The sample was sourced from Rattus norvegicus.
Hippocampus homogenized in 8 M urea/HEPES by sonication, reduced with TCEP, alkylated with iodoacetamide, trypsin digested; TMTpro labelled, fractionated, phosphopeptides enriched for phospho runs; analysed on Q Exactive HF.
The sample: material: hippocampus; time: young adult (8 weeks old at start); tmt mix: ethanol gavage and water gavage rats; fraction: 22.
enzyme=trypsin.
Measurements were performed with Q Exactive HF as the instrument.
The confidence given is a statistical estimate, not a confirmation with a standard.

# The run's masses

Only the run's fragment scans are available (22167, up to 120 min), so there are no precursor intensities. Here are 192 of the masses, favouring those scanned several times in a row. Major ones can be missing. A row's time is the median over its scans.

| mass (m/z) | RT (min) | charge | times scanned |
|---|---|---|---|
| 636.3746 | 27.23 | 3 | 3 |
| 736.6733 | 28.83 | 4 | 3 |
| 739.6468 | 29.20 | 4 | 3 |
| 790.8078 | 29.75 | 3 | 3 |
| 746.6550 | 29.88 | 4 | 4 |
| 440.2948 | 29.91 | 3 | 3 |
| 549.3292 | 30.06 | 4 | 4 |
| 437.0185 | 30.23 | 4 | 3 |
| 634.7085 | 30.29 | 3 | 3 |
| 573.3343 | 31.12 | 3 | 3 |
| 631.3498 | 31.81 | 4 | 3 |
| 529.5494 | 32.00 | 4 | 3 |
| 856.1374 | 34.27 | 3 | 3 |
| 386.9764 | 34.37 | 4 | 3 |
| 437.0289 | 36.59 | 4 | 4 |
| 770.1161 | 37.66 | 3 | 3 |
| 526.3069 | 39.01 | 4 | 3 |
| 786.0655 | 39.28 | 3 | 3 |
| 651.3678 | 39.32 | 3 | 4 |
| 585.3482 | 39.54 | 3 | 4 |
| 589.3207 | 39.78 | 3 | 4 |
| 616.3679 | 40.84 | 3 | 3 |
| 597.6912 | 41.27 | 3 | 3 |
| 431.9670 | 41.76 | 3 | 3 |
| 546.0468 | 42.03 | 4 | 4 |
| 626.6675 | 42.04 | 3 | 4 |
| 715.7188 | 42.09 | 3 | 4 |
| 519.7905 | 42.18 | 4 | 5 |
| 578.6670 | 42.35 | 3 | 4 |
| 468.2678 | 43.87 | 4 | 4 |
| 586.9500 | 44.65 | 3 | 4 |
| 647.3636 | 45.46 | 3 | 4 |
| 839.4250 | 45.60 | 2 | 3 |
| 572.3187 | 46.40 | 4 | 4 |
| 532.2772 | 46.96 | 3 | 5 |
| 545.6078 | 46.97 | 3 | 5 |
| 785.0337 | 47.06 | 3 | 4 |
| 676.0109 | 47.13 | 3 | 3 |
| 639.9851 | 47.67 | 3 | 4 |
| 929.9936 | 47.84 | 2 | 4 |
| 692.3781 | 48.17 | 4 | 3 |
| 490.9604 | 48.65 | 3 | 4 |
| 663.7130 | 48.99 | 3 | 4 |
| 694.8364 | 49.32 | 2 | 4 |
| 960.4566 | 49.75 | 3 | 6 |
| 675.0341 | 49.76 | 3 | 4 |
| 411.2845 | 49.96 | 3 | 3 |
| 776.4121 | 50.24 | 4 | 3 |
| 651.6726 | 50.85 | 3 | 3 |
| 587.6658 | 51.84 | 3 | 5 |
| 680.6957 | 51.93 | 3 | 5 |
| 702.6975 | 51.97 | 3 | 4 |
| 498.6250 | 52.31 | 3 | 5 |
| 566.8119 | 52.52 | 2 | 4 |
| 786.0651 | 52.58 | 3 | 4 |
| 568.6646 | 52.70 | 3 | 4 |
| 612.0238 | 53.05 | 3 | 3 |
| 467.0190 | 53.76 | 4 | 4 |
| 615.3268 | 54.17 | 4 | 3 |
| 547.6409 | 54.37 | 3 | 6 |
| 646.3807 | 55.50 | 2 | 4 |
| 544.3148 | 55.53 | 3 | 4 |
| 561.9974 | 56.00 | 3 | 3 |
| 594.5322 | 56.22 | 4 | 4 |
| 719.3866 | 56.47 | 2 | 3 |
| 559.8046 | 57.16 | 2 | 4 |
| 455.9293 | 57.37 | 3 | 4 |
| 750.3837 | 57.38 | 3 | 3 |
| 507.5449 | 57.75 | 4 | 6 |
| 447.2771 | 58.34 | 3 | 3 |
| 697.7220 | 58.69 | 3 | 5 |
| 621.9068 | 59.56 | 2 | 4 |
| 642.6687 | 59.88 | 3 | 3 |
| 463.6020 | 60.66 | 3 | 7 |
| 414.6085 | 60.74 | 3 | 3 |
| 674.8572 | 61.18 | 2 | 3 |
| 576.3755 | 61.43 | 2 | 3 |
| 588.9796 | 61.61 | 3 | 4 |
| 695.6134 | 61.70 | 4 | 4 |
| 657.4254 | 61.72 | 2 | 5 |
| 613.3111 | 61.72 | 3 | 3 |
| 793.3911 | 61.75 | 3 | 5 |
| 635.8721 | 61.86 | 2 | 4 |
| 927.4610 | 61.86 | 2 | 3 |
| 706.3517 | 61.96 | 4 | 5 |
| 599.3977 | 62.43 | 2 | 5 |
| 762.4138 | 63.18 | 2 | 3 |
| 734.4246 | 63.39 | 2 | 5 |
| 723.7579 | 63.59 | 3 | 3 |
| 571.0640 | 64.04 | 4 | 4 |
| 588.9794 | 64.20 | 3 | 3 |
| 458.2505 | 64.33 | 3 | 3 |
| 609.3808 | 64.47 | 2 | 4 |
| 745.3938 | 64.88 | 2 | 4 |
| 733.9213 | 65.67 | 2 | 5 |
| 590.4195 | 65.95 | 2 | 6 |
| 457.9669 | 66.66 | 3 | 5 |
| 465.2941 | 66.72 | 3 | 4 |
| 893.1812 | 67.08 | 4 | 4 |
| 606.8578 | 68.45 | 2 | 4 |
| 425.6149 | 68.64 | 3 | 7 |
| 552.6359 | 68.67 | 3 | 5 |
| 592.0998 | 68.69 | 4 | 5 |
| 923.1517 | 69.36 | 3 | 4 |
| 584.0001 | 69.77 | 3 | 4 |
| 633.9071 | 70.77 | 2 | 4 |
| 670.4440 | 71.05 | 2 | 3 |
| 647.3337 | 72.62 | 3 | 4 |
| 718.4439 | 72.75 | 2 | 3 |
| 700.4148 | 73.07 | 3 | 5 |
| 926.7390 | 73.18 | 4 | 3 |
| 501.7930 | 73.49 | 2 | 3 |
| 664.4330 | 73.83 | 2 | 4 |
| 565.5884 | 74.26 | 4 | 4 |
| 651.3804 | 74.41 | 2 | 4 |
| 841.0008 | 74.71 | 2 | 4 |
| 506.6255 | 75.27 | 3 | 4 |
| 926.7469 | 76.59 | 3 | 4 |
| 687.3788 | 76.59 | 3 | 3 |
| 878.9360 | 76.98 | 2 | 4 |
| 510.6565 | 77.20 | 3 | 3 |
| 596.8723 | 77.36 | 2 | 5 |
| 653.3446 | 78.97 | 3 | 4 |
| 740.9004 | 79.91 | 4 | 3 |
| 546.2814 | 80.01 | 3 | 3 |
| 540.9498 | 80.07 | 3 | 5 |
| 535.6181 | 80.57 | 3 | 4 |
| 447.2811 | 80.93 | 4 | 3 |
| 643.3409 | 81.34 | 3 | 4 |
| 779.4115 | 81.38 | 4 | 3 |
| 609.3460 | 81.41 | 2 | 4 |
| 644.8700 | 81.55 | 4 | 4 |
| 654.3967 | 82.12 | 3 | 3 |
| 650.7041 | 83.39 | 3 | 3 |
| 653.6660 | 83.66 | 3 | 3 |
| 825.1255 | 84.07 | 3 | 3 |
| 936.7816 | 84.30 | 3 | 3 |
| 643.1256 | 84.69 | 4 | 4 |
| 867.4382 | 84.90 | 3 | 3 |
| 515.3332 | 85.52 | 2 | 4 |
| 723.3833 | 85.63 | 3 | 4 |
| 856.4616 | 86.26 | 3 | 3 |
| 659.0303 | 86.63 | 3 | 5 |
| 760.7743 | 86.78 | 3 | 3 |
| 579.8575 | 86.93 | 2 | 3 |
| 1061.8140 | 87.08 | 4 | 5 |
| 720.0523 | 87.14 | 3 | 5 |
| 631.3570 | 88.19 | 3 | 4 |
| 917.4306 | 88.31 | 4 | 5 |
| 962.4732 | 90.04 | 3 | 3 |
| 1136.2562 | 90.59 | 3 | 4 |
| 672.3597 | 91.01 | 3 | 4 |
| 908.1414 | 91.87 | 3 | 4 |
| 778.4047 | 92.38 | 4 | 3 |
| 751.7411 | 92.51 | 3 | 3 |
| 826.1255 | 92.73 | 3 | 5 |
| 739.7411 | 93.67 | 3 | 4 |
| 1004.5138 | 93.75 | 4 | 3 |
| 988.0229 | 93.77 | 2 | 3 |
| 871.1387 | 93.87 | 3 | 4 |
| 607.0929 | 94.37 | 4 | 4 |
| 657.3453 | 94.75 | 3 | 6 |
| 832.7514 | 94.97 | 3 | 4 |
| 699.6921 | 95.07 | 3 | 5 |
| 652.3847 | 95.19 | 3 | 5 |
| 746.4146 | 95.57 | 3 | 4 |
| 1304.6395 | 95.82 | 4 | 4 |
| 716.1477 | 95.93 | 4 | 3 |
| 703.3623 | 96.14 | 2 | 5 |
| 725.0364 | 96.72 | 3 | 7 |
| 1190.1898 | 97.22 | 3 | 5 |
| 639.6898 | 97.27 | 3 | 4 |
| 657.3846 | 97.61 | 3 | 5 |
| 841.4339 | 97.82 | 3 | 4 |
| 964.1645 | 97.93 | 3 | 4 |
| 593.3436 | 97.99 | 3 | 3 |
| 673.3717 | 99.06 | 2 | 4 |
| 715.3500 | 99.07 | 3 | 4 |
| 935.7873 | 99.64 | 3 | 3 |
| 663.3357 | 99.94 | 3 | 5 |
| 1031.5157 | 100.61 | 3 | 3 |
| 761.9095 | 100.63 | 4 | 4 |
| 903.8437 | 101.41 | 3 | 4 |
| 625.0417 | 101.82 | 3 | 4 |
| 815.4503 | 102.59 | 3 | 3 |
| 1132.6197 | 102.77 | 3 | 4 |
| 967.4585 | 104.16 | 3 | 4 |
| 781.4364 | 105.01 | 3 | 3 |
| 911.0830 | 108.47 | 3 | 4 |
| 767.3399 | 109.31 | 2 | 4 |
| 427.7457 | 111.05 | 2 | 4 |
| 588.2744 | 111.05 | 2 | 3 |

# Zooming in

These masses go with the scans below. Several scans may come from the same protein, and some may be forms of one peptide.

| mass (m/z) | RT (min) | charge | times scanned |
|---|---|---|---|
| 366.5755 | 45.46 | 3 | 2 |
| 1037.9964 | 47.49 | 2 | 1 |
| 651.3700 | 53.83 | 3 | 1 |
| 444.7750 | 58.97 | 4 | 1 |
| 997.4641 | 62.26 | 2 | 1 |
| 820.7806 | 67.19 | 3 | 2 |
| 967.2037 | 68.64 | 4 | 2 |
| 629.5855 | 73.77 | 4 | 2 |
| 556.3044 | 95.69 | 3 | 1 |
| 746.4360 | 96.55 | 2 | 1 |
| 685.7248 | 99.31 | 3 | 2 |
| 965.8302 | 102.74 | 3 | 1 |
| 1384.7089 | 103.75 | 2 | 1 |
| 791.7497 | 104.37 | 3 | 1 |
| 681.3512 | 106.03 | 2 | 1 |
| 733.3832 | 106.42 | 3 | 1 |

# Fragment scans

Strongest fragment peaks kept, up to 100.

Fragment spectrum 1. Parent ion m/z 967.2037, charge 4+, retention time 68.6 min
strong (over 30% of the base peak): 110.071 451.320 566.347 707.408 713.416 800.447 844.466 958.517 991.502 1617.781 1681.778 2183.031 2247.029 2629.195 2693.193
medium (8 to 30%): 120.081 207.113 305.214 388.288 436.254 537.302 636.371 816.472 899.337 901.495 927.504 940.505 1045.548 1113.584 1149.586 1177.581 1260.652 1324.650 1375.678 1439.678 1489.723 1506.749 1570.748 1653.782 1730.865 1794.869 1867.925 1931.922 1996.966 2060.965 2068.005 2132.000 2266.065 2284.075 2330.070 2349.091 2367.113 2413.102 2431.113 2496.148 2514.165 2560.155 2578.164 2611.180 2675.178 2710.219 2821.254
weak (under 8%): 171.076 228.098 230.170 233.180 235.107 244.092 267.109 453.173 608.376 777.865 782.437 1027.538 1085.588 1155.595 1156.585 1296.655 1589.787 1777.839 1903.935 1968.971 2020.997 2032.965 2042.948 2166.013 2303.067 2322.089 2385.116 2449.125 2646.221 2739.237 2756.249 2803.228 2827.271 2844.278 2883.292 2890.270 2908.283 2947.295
Candidates:
#1 (tmtpro)-MTVAHM(ox)WFDNQIHEADTTEDQSGTSFDK(tmtpro) - 0.99
Protein: Sodium/potassium-transporting ATPase subunit alpha-3 (Atp1a3, P06687)
Fragment annotation: 566.347 [y2]; 707.408 [b4]; 844.466 [b5]; 713.416 [y3]; 110.071 [Imm-H]; 800.447 [y4]; 451.320 [y1]; 991.502 [b6]; 1681.778 [b11]; 2247.029 [b16]; 2693.193 [b20]; 2629.195 [b20-CH4SO]; 958.517 [y6]; 1617.781 [b11-CH4SO]; 2183.031 [b16-CH4SO]; 2060.965 [b14]; 2330.070 [b17-H2O]; 1439.678 [b9]; 636.371 [b3]; 1045.548 [y7]; 1794.869 [b12]; 927.504 [b6-CH4SO]; 1931.922 [b13]; 1996.966 [b14-CH4SO]; 1177.581 [b7]; 1375.678 [b9-CH4SO]; 2132.000 [b15]; 1730.865 [b12-CH4SO]; 901.495 [y5]; 816.472 [a5]; 2821.254 [b21]; 1867.925 [b13-CH4SO]; 2675.178 [b20-H2O]; 120.081 [Imm-F]; 2068.005 [b15-CH4SO]; 1324.650 [b8]; 2431.113 [b18-H2O]; 2560.155 [b19-H2O]; 537.302 [b2]; 2578.164 [b19]; 1149.586 [a7]; 1260.652 [b8-CH4SO]; 1489.723 [b10-CH4SO]; 207.113 [internal SF-CO]; 305.214 [cleaved tag]; 436.254 [b1]; 2514.165 [b19-CH4SO]; 1113.584 [b7-CH4SO]; 1653.782 [a11]; 2284.075 [b17-CH4SO]; 940.505 [y6-H2O]; 2890.270 [b22-H2O]; 1027.538 [y7-H2O]; 453.173 [internal HEAD]; 1296.655 [a8]; 267.109 [internal HE]; 2449.125 [b18]; 782.437 [y4-H2O]; 1903.935 [a13]; 1156.585 [y8-NH3]; 244.092 [internal DQ]; 2032.965 [a14]; 1777.839 [b12-NH3]; 2844.278 [b22-CH4SO]; 608.376 [a3]; 2947.295 [b23-H2O]; 2803.228 [b21-H2O]; 1155.595 [y8-H2O]; 2385.116 [b18-CH4SO]; 2042.948 [b14-H2O]; 235.107 [internal SF]; 2908.283 [b22]

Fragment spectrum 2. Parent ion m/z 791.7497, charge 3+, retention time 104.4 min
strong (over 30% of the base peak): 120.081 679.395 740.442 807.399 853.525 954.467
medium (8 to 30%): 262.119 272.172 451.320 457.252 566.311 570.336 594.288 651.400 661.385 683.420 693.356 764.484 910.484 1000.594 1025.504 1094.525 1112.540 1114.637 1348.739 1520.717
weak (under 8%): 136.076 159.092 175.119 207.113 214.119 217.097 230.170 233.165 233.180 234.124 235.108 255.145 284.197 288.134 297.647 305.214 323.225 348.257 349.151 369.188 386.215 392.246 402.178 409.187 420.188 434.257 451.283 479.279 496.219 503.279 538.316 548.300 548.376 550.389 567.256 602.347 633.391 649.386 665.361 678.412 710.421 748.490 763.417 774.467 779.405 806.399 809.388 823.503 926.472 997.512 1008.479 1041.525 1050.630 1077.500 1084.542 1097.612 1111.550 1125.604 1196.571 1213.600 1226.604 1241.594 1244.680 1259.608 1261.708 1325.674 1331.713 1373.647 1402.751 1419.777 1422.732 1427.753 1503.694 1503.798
Candidates:
#1 (tmtpro)-EC(cam)VNFASFNFLGLLANPR - 0.99
Protein: Serine palmitoyltransferase 1 (Sptlc1, D4A2H2)
Fragment annotation: 120.081 [Imm-F]; 807.399 [b4]; 740.442 [y7]; 954.467 [b5]; 853.525 [y8]; 1025.504 [b6]; 693.356 [b3]; 1094.525 [b7-H2O]; 1520.717 [b10]; 594.288 [b2]; 1114.637 [y10]; 1000.594 [y9]; 1348.739 [y12]; 570.336 [y5]; 272.172 [y2]; 1112.540 [b7]; 457.252 [y4]; 683.420 [y6]; 262.119 [internal NF]; 255.145 [y2-NH3]; 1261.708 [y11]; 386.215 [y3]; 434.257 [b1]; 926.472 [a5]; 665.361 [a3]; 1373.647 [b9]; 1241.594 [b8-H2O]; 234.124 [internal NF-CO]; 175.119 [y1]; 1419.777 [y13]; 207.113 [internal SF-CO]; 1331.713 [y12-NH3]; 369.188 [y3-NH3]; 305.214 [cleaved tag]; 349.151 [internal SFN]; 1008.479 [b6-NH3]; 1097.612 [y10-NH3]; 779.405 [a4]; 214.119 [internal VN]; 496.219 [internal SFNF]; 235.108 [internal SF]; 217.097 [internal SF-H2O]; 284.197 [internal LGL]; 1259.608 [b8]; 1503.694 [b10-NH3]; 997.512 [a6]; 409.187 [internal FNF]; 1402.751 [y13-NH3]; 1244.680 [y11-NH3]; 1084.542 [a7]; 420.188 [internal NFAS]

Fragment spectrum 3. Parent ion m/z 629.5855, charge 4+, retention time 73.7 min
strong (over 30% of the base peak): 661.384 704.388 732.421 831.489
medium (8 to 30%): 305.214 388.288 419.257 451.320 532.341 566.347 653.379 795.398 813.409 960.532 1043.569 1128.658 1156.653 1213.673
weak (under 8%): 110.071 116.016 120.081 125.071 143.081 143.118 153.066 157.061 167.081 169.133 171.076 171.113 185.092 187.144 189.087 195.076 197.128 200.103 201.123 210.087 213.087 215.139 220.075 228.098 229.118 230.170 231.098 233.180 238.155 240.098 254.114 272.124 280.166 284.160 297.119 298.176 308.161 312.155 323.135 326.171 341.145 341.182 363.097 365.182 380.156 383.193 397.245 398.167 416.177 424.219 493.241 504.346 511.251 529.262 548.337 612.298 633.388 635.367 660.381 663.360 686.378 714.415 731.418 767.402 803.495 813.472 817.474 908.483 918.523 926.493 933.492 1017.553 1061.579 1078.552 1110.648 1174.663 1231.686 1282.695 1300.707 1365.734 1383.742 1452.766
Candidates: none found

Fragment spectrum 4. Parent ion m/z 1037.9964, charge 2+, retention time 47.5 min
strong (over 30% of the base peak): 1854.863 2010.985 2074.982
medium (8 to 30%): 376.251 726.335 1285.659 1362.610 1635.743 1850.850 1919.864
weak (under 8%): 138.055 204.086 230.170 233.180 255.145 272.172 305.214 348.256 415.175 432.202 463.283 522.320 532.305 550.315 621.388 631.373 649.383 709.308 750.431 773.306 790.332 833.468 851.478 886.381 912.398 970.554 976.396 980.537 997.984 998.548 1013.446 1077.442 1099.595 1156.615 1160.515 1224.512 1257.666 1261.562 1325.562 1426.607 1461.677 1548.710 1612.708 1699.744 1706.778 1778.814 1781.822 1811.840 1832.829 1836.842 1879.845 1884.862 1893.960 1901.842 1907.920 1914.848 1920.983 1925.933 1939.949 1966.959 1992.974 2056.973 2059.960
Candidates:
#1 (tmtpro)-ASSVTTFTGEPNM(ox)C(cam)PR - 0.99
Protein: Cysteine-rich protein 2 (Crip2, P36201)
Fragment annotation: 2074.982 [p]; 726.335 [y6-CH4SO]; 1285.659 [b10]; 1362.610 [y12-CH4SO]; 376.251 [b1]; 1635.743 [y15-CH4SO]; 649.383 [b4]; 550.315 [b3]; 790.332 [y6]; 750.431 [b5]; 1261.562 [y11-CH4SO]; 272.172 [y2]; 1013.446 [y9-CH4SO]; 463.283 [b2]; 851.478 [b6]; 1160.515 [y10-CH4SO]; 1548.710 [y14-CH4SO]; 912.398 [y8-CH4SO]; 1099.595 [b8]; 1426.607 [y12]; 998.548 [b7]; 1461.677 [y13-CH4SO]; 621.388 [a4]; 305.214 [cleaved tag]; 833.468 [b6-H2O]; 348.256 [a1]; 415.175 [y3-NH3]; 1699.744 [y15]; 255.145 [y2-NH3]; 980.537 [b7-H2O]; 432.202 [y3]; 1077.442 [y9]; 1325.562 [y11]; 1224.512 [y10]; 1257.666 [a10]; 1156.615 [b9]; 976.396 [y8]; 773.306 [y6-NH3]; 631.373 [b4-H2O]; 970.554 [a7]; 532.305 [b3-H2O]; 522.320 [a3]; 1612.708 [y14]

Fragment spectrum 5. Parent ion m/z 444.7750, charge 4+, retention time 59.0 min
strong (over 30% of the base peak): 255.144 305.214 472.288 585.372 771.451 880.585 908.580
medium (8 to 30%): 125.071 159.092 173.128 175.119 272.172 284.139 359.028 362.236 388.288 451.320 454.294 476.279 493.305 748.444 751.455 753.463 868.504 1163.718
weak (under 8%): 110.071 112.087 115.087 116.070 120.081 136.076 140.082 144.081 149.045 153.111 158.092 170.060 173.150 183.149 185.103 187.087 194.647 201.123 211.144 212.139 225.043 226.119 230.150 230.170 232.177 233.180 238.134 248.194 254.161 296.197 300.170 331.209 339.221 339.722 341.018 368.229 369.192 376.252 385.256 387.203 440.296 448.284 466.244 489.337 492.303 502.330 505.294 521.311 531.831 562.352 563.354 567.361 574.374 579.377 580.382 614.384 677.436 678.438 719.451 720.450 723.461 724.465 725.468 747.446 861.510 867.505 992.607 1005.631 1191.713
Candidates:
#1 (tmtpro)-GNK(tmtpro)PWISLPR - 0.99
Protein: Small ribosomal subunit protein eS4 (Rps4x, P62703)
Fragment annotation: 908.580 [b3]; 472.288 [y4]; 880.585 [a3]; 255.144 [y2-NH3]; 305.214 [cleaved tag]; 585.372 [y5]; 771.451 [y6]; 272.172 [y2]; 476.279 [b2]; 362.236 [b1]; 175.119 [y1]; 284.139 [internal PW]; 1163.718 [a5]; 159.092 [Imm-W]; 868.504 [y7]; 173.128 [internal IS-CO]; 385.256 [y3]; 183.149 [internal LP-CO]; 448.284 [a2]; 1191.713 [b5]; 158.092 [y1-NH3]; 201.123 [internal IS]; 112.087 [Imm-R-NH3]; 1005.631 [b4]; 368.229 [y3-NH3]; 387.203 [internal WIS]; 369.192 [internal WIS-H2O]; 300.170 [internal WI]; 567.361 [y5-H2O]; 254.161 [y2-H2O]; 211.144 [internal LP]

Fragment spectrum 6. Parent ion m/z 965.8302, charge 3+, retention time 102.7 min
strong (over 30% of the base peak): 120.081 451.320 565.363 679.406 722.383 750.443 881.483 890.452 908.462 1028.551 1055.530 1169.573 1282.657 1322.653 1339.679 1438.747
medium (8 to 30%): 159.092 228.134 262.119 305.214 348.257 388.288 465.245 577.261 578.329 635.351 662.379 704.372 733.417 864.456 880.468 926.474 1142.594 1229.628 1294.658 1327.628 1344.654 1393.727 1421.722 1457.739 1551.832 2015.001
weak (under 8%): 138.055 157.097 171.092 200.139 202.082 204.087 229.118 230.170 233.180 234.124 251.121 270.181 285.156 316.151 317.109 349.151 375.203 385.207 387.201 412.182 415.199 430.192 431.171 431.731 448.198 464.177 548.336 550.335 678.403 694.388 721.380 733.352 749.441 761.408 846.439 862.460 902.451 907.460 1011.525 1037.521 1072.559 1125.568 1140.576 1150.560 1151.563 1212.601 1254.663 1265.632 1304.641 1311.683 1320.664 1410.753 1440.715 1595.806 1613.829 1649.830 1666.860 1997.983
Candidates:
#1 (tmtpro)-C(cam)LGSWFNLGVLDSNFMANNK(tmtpro) - 0.99
Protein: Transportin 3 (Tnpo3, D4AAM0)
Fragment annotation: 908.462 [b5]; 1282.657 [b8]; 1169.573 [b7]; 750.443 [y4]; 1055.530 [b6]; 1339.679 [b9]; 722.383 [b4]; 679.406 [y3]; 881.483 [y5]; 120.081 [Imm-F]; 890.452 [b5-H2O]; 565.363 [y2]; 451.320 [y1]; 1438.747 [b10]; 1322.653 [b9-NH3]; 1028.551 [y6]; 159.092 [Imm-W]; 635.351 [b3]; 880.468 [a5]; 1344.654 [y9]; 704.372 [b4-H2O]; 578.329 [b2]; 262.119 [internal FN]; 465.245 [b1]; 1229.628 [y8]; 1457.739 [y10]; 305.214 [cleaved tag]; 2015.001 [b15]; 733.417 [y4-NH3]; 1142.594 [y7]; 228.134 [internal NL]; 864.456 [y5-NH3]; 1327.628 [y9-NH3]; 662.379 [y3-NH3]; 1421.722 [b10-NH3]; 1551.832 [b11]; 1440.715 [y10-NH3]; 1410.753 [a10]; 464.177 [internal DSNF]; 285.156 [internal NLG]; 1254.663 [a8]; 349.151 [internal SNF]; 1125.568 [y7-NH3]; 1037.521 [b6-H2O]; 1212.601 [y8-NH3]; 448.198 [internal WFN]; 229.118 [internal LD]; 1151.563 [b7-H2O]; 1613.829 [y12]; 1011.525 [y6-NH3]; 1666.860 [b12]; 694.388 [a4]; 548.336 [y2-NH3]; 1595.806 [y12-H2O]; 202.082 [internal SN]; 1649.830 [b12-NH3]; 270.181 [internal LGV]; 234.124 [internal FN-CO]; 1265.632 [b8-NH3]; 200.139 [internal NL-CO]; 1311.683 [a9]; 1997.983 [b15-NH3]; 385.207 [internal GVLD]; 157.097 [internal GV]; 431.171 [internal MANN]; 317.109 [internal DSN]; 430.192 [internal LDSN]; 550.335 [a2]; 375.203 [internal FNL]; 316.151 [internal LDS]

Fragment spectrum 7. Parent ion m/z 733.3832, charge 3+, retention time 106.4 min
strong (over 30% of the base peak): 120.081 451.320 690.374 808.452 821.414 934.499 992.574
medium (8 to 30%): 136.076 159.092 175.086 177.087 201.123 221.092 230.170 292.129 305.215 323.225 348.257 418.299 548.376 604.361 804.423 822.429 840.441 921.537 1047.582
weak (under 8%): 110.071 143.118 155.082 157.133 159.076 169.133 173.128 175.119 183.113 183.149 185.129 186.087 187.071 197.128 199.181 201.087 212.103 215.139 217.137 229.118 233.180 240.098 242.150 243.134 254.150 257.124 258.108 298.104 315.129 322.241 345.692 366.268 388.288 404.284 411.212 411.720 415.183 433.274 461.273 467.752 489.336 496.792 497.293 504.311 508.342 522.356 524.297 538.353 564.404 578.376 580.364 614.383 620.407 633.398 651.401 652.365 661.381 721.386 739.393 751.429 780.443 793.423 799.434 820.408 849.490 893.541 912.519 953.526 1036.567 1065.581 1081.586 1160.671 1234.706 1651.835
Candidates:
#1 (tmtpro)-QAADMILLDDNFASIVTG - 0.99
Protein: Sodium/potassium-transporting ATPase subunit alpha-3 (Atp1a3, P06687) (or a close relative)
Fragment annotation: 821.414 [b5]; 690.374 [b4]; 120.081 [Imm-F]; 934.499 [b6]; 1047.582 [b7]; 177.087 [y2]; 305.215 [cleaved tag]; 1651.835 [b12]; 159.076 [y2-H2O]; 258.108 [internal AAD]; 504.311 [b2]; 433.274 [b1]; 793.423 [a5]; 1160.671 [b8]

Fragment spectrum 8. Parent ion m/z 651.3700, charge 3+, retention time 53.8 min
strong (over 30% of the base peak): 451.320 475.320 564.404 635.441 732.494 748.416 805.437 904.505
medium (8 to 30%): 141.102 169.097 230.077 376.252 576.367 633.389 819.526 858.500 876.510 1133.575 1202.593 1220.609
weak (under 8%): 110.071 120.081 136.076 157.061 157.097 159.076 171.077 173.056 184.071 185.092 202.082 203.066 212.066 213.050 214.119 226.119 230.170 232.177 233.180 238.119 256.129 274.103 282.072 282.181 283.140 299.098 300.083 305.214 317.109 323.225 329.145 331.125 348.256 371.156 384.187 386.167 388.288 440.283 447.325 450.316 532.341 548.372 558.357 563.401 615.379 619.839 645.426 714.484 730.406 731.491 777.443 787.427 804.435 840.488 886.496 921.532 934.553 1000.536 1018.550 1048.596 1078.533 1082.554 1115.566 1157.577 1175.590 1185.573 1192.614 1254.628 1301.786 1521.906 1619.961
Candidates:
#1 (tmtpro)-AVTGDGVNDSPALK(tmtpro) - 0.99
Protein: Sodium/potassium-transporting ATPase subunit alpha-3 (Atp1a3, P06687) (or a close relative)
Fragment annotation: 805.437 [b6]; 732.494 [y4]; 451.320 [y1]; 564.404 [y2]; 475.320 [b2]; 635.441 [y3]; 748.416 [b5]; 904.505 [b7]; 576.367 [b3]; 169.097 [internal PA]; 1133.575 [b9]; 376.252 [b1]; 141.102 [internal PA-CO]; 876.510 [a7]; 230.077 [internal ND]; 819.526 [y5]; 633.389 [b4]; 1220.609 [b10]; 1202.593 [b10-H2O]; 1018.550 [b8]; 305.214 [cleaved tag]; 317.109 [internal NDS]; 274.103 [internal TGD]; 934.553 [y6]; 615.379 [b4-H2O]; 558.357 [b3-H2O]; 157.097 [internal GV]; 256.129 [internal SPA]; 1115.566 [b9-H2O]; 185.092 [internal SP]; 787.427 [b6-H2O]; 548.372 [a3]; 299.098 [internal NDS-H2O]; 886.496 [b7-H2O]; 331.125 [internal TGDG]; 348.256 [a1]; 1048.596 [y7]; 730.406 [b5-H2O]; 1000.536 [b8-H2O]; 202.082 [internal ND-CO]; 282.181 [internal PAL]; 1192.614 [a10]; 173.056 [internal GD]; 203.066 [internal DS]; 447.325 [a2]; 159.076 [internal TG]; 329.145 [internal VND]; 714.484 [y4-H2O]; 238.119 [internal SPA-H2O]; 214.119 [internal VN]; 777.443 [a6]; 371.156 [internal DSPA]; 386.167 [internal DGVN]

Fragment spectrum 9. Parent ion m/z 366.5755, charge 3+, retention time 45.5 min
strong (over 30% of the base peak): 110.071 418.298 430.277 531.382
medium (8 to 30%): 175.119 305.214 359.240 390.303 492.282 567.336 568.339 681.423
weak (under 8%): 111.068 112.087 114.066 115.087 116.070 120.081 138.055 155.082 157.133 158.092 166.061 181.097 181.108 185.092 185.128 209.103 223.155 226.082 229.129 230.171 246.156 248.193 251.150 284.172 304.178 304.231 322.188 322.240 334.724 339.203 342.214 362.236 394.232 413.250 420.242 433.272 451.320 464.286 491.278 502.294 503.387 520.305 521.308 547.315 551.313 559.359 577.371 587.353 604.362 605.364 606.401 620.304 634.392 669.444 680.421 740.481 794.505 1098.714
Candidates:
#1 (tmtpro)-LLHALAR - 0.99
Protein: Transportin 3 (Tnpo3, D4AAM0)
Fragment annotation: 110.071 [Imm-H]; 418.298 [b1]; 430.277 [y4]; 531.382 [b2]; 175.119 [y1]; 305.214 [cleaved tag]; 390.303 [a1]; 359.240 [y3]; 567.336 [y5]; 229.129 [y2-NH3]; 284.172 [y5++]; 503.387 [a2]; 158.092 [y1-NH3]; 209.103 [internal HA]; 185.128 [internal AL]; 246.156 [y2]; 157.133 [internal AL-CO]; 251.150 [internal LH]; 680.421 [y6]; 413.250 [y4-NH3]; 322.188 [internal LHA]; 181.108 [internal HA-CO]; 342.214 [y3-NH3]; 334.724 [b3++]; 112.087 [Imm-R-NH3]; 223.155 [internal LH-CO]

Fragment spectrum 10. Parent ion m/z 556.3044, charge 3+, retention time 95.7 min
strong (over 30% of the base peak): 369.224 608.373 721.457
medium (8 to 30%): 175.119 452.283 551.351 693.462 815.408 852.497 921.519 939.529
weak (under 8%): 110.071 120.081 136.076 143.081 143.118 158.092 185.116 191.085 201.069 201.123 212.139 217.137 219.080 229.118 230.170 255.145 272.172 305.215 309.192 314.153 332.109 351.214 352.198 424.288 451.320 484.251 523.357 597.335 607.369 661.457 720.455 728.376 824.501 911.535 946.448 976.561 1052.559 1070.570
Candidates:
#1 (tmtpro)-FVGLMSMIDPPR - 0.99
Protein: Sodium/potassium-transporting ATPase subunit alpha-3 (Atp1a3, P06687) (or a close relative)
Fragment annotation: 369.224 [y3]; 608.373 [b3]; 721.457 [b4]; 175.119 [y1]; 815.408 [y7]; 452.283 [b1]; 693.462 [a4]; 921.519 [b6-H2O]; 551.351 [b2]; 939.529 [b6]; 852.497 [b5]; 597.335 [y5]; 352.198 [y3-NH3]; 728.376 [y6]; 351.214 [y3-H2O]; 484.251 [y4]; 191.085 [internal MS-CO]; 424.288 [a1]; 219.080 [internal MS]; 946.448 [y8]; 272.172 [y2]; 120.081 [Imm-F]; 255.145 [y2-NH3]; 201.069 [internal MS-H2O]; 305.215 [cleaved tag]; 185.116 [y3++]; 523.357 [a2]; 1052.559 [b7-H2O]; 158.092 [y1-NH3]; 229.118 [internal ID]; 1070.570 [b7]; 911.535 [a6]; 824.501 [a5]; 201.123 [internal ID-CO]

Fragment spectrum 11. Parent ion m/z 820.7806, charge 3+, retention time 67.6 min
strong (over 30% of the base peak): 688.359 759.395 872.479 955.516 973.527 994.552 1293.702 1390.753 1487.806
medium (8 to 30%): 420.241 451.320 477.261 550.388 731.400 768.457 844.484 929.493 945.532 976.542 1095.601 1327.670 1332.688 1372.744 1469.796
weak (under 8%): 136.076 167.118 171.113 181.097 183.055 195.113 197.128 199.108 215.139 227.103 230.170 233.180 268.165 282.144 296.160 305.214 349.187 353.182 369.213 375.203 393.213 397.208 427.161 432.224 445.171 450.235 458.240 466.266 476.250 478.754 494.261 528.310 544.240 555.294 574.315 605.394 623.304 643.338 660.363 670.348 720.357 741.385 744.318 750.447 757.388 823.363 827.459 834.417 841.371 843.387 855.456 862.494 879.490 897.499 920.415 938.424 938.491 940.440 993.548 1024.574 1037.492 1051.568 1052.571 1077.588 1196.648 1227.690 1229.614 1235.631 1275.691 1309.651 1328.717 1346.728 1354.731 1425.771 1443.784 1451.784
Candidates:
#1 (tmtpro)-DGPNALTPPPTTPEW(diox)VK(tmtpro) - 0.90
Protein: Sodium/potassium-transporting ATPase subunit alpha-3 (Atp1a3, P06687) (or a close relative)
Fragment annotation: 1487.806 [y10]; 1390.753 [y9]; 759.395 [b5]; 973.527 [b7]; 994.552 [y5]; 872.479 [b6]; 688.359 [b4]; 955.516 [b7-H2O]; 1293.702 [y8]; 451.320 [y1]; 550.388 [y2]; 420.241 [b1]; 1372.744 [y9-H2O]; 477.261 [b2]; 731.400 [a5]; 1469.796 [y10-H2O]; 976.542 [y5-H2O]; 945.532 [a7]; 844.484 [a6]; 1095.601 [y6]; 768.457 [y3]; 494.261 [internal PPPTT]; 1275.691 [y8-H2O]; 750.447 [y3-H2O]; 195.113 [internal PP]; 199.108 [internal TP]; 670.348 [b4-H2O]; 397.208 [internal PPTT]; 227.103 [internal PE]; 167.118 [internal PP-CO]; 897.499 [y4]; 1077.588 [y6-H2O]; 445.171 [internal PEW(diox)]; 305.214 [cleaved tag]; 1196.648 [y7]; 393.213 [internal TPPP]; 296.160 [internal TPP]; 181.097 [internal TP-H2O]; 574.315 [b3]; 1052.571 [b8-H2O]; 171.113 [internal TP-CO]; 660.363 [a4]; 623.304 [internal PPTTPE]; 544.240 [internal PEW(diox)V]; 215.139 [internal LT]; 879.490 [y4-H2O]; 855.456 [b6-NH3]; 741.385 [b5-H2O]; 427.161 [internal PEW(diox)-H2O]; 197.128 [internal LT-H2O]; 744.318 [internal PTTPEW(diox)]

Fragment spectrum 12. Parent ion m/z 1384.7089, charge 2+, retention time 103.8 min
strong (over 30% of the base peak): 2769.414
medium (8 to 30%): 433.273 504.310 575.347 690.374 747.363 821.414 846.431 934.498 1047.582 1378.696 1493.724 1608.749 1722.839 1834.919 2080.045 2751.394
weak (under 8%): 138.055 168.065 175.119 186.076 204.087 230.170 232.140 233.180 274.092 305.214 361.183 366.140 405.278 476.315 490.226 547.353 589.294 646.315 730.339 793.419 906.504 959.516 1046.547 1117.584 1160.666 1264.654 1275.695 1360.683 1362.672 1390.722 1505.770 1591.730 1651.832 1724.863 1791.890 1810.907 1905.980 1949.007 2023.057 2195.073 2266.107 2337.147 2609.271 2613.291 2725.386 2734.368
Compared with scan 7, the neutral mass is about 570.28 Da heavier. Recurring here: that scan's b1, b2, b4, b5, b6, b7, b8 and b12. Moved by the same mass: scan 7's y2 to 747.363 (y7 here).
Candidates:
#1 (tmtpro)-QAADMILLDDNFASIVTGVEEGR - 0.99
Protein: Sodium/potassium-transporting ATPase subunit alpha-3 (Atp1a3, P06687) (or a close relative)
Fragment annotation: 690.374 [b4]; 1378.696 [y13]; 934.498 [b6]; 821.414 [b5]; 1493.724 [y14]; 1047.582 [b7]; 433.273 [b1]; 1834.919 [y17]; 1608.749 [y15]; 747.363 [y7]; 846.431 [y8]; 504.310 [b2]; 575.347 [b3]; 1160.666 [b8]; 1275.695 [b9]; 646.315 [y6]; 1390.722 [b10]; 1117.584 [y11]; 232.140 [y2]; 1651.832 [b12]; 1264.654 [y12]; 906.504 [a6]; 959.516 [y9]; 361.183 [y3]; 490.226 [y4]; 405.278 [a1]; 305.214 [cleaved tag]; 175.119 [y1]; 1046.547 [y10]; 793.419 [a5]; 476.315 [a2]; 547.353 [a3]; 1591.730 [y15-NH3]; 1791.890 [b14-H2O]; 589.294 [y5]; 730.339 [y7-NH3]; 1360.683 [y13-H2O]

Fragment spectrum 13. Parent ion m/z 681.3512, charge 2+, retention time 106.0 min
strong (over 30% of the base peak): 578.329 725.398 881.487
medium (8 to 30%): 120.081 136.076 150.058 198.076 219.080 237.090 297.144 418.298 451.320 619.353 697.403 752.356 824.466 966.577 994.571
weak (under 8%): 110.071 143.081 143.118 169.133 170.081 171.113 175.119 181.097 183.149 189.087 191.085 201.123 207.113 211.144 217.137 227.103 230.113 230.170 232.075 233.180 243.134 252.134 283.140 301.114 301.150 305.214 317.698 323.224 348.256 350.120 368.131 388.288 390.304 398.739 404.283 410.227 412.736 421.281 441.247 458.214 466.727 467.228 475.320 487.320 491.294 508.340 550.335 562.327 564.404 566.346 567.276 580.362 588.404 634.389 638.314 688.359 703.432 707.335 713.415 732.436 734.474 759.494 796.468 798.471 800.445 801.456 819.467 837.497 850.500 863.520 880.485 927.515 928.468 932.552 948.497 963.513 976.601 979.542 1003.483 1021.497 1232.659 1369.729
Candidates:
#1 (tmtpro)-LC(cam)FVGLMSM - 0.99
Protein: Sodium/potassium-transporting ATPase subunit alpha-3 (Atp1a3, P06687) (or a close relative)
Fragment annotation: 881.487 [b5]; 725.398 [b3]; 578.329 [b2]; 120.081 [Imm-F]; 824.466 [b4]; 994.571 [b6]; 237.090 [y2]; 418.298 [b1]; 150.058 [y1]; 697.403 [a3]; 219.080 [y2-H2O]; 966.577 [a6]; 305.214 [cleaved tag]; 796.468 [a4]; 143.118 [internal GL-CO]; 390.304 [a1]; 171.113 [internal GL]; 350.120 [y3-H2O]; 550.335 [a2]; 368.131 [y3]

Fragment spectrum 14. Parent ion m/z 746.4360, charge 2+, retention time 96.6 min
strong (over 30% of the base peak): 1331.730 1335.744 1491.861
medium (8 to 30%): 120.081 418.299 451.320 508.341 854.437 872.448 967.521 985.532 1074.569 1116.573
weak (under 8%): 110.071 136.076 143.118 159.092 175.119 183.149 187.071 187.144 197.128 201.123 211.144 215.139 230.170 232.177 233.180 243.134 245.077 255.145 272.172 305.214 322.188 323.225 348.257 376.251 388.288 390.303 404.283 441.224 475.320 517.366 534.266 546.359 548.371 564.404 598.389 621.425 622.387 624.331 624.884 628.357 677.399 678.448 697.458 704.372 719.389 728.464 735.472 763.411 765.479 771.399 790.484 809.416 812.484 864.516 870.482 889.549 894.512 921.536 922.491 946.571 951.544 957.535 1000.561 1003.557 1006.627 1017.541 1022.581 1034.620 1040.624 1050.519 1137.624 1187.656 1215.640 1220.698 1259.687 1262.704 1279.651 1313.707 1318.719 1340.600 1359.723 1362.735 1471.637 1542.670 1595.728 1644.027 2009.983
Candidates:
#1 (tmtpro)-IGFLEGIWPR - 0.90
Protein: Phospholipase ABHD3 (Abhd3, D4A3D4)
Fragment annotation: 1491.861 [p]; 120.081 [Imm-F]; 1074.569 [y9]; 418.299 [b1]; 628.357 [y5]; 305.214 [cleaved tag]; 159.092 [Imm-W]; 1034.620 [b7]; 921.536 [b6]; 864.516 [b5]; 175.119 [y1]; 255.145 [y2-NH3]; 390.303 [a1]; 272.172 [y2]; 622.387 [b3]; 475.320 [b2]; 735.472 [b4]; 1220.698 [b8]; 441.224 [y3-NH3]; 870.482 [y7]; 1006.627 [a7]

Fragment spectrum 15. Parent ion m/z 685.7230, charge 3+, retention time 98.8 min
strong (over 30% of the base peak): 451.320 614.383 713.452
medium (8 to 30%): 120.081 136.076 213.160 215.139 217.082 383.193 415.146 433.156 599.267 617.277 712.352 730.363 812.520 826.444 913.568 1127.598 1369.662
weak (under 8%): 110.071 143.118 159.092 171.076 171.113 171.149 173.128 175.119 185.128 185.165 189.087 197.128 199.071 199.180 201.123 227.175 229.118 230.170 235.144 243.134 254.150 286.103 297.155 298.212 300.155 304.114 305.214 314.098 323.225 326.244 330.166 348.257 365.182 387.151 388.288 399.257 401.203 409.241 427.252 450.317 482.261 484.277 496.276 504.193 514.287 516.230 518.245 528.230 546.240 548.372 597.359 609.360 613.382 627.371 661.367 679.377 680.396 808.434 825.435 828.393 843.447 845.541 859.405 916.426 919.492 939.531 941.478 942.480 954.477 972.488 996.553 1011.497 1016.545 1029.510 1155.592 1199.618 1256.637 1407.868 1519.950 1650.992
Candidates:
#1 TDSEIALLEGLTVVYK(tmtpro) - 0.99
Protein: Coatomer subunit zeta (Copz1, A0A8I6A7F9)
Fragment annotation: 614.383 [y2]; 451.320 [y1]; 713.452 [y3]; 136.076 [Imm-Y]; 217.082 [b2]; 730.363 [b7]; 812.520 [y4]; 617.277 [b6]; 215.139 [internal LT]; 433.156 [b4]; 415.146 [b4-H2O]; 913.568 [y5]; 712.352 [b7-H2O]; 599.267 [b6-H2O]; 1029.510 [b10]; 843.447 [b8]; 189.087 [a2]; 201.123 [internal TV]; 305.214 [cleaved tag]; 173.128 [internal TV-CO]; 401.203 [internal SEIA]; 304.114 [b3]; 972.488 [b9]; 546.240 [b5]; 330.166 [internal SEI]; 243.134 [internal EI]; 300.155 [internal LEG]; 286.103 [b3-H2O]; 427.252 [internal EIAL]; 227.175 [internal LL]; 185.128 [internal IA]; 528.230 [b5-H2O]; 825.435 [b8-H2O]; 199.071 [b2-H2O]; 197.128 [internal LT-H2O]; 199.180 [internal LL-CO]; 171.113 [internal GL]; 1011.497 [b10-H2O]; 143.118 [internal GL-CO]; 298.212 [internal IAL]; 954.477 [b9-H2O]; 518.245 [a5]; 597.359 [y2-NH3]

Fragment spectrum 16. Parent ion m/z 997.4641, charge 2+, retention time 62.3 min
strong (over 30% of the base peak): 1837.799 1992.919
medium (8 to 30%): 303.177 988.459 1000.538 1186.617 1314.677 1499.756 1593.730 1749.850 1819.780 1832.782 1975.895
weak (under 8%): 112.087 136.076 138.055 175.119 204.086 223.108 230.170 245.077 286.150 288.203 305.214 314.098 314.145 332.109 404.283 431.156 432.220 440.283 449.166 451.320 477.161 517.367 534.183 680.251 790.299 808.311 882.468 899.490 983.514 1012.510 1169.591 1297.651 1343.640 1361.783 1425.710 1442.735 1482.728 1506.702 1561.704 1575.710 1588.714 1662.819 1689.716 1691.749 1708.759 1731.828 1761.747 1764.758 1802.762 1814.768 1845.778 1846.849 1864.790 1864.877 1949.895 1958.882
Candidates:
#1 (tmtpro)-EDSYGQQWTYEQR - 0.35
Protein: Sodium/potassium-transporting ATPase subunit alpha-3 (Atp1a3, P06687) (or a close relative), if the peptide is right
Fragment annotation: 988.459 [p-H2O++]; 303.177 [y2]; 175.119 [y1]; 136.076 [Imm-Y]; 432.220 [y3]; 1691.749 [b11]; 305.214 [cleaved tag]; 286.150 [y2-NH3]; 112.087 [Imm-R-NH3]

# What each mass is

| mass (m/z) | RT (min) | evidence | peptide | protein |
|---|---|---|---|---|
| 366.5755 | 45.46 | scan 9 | (tmtpro)-LLHALAR | Tnpo3 |
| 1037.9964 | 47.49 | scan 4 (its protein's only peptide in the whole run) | (tmtpro)-ASSVTTFTGEPNM(ox)C(cam)PR | Crip2 (rests on one peptide) |
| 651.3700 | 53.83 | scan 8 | (tmtpro)-AVTGDGVNDSPALK(tmtpro) | Atp1a3 (or a close relative) |
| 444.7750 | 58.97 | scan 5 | (tmtpro)-GNK(tmtpro)PWISLPR | Rps4x |
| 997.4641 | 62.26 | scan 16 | (tmtpro)-EDSYGQQWTYEQR (only a guess) | Atp1a3 (or a close relative), if the peptide is right |
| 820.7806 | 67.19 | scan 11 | (tmtpro)-DGPNALTPPPTTPEW(diox)VK(tmtpro) | Atp1a3 (or a close relative) |
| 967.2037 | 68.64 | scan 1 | (tmtpro)-MTVAHM(ox)WFDNQIHEADTTEDQSGTSFDK(tmtpro) | Atp1a3 |
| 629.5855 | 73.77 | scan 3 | unlabelled | - |
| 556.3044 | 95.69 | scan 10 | (tmtpro)-FVGLMSMIDPPR | Atp1a3 (or a close relative) |
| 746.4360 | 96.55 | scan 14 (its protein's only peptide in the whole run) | (tmtpro)-IGFLEGIWPR | Abhd3 (rests on one peptide) |
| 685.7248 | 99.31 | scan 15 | TDSEIALLEGLTVVYK(tmtpro) | Copz1 |
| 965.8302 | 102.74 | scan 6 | (tmtpro)-C(cam)LGSWFNLGVLDSNFMANNK(tmtpro) | Tnpo3 |
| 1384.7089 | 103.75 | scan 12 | (tmtpro)-QAADMILLDDNFASIVTGVEEGR | Atp1a3 (or a close relative) |
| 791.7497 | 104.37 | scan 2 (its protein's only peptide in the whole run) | (tmtpro)-EC(cam)VNFASFNFLGLLANPR | Sptlc1 (rests on one peptide) |
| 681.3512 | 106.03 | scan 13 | (tmtpro)-LC(cam)FVGLMSM | Atp1a3 (or a close relative) |
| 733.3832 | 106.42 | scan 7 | (tmtpro)-QAADMILLDDNFASIVTG | Atp1a3 (or a close relative) |

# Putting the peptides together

- Scans 1, 7, 8, 10, 11, 12 and 13: 7 peptides of Sodium/potassium-transporting ATPase subunit alpha-3 (Atp1a3, P06687). These scans cover residues 65-81, 376-403, 573-586, 703-716 and 734-756 of its 1013 residues. 6 of the peptides could also come from a close relative. Scan 16 may belong here too.
- Scans 6 and 9: 2 peptides of Transportin 3 (Tnpo3, D4AAM0). These scans cover residues 204-223 and 372-378 of its 923 residues.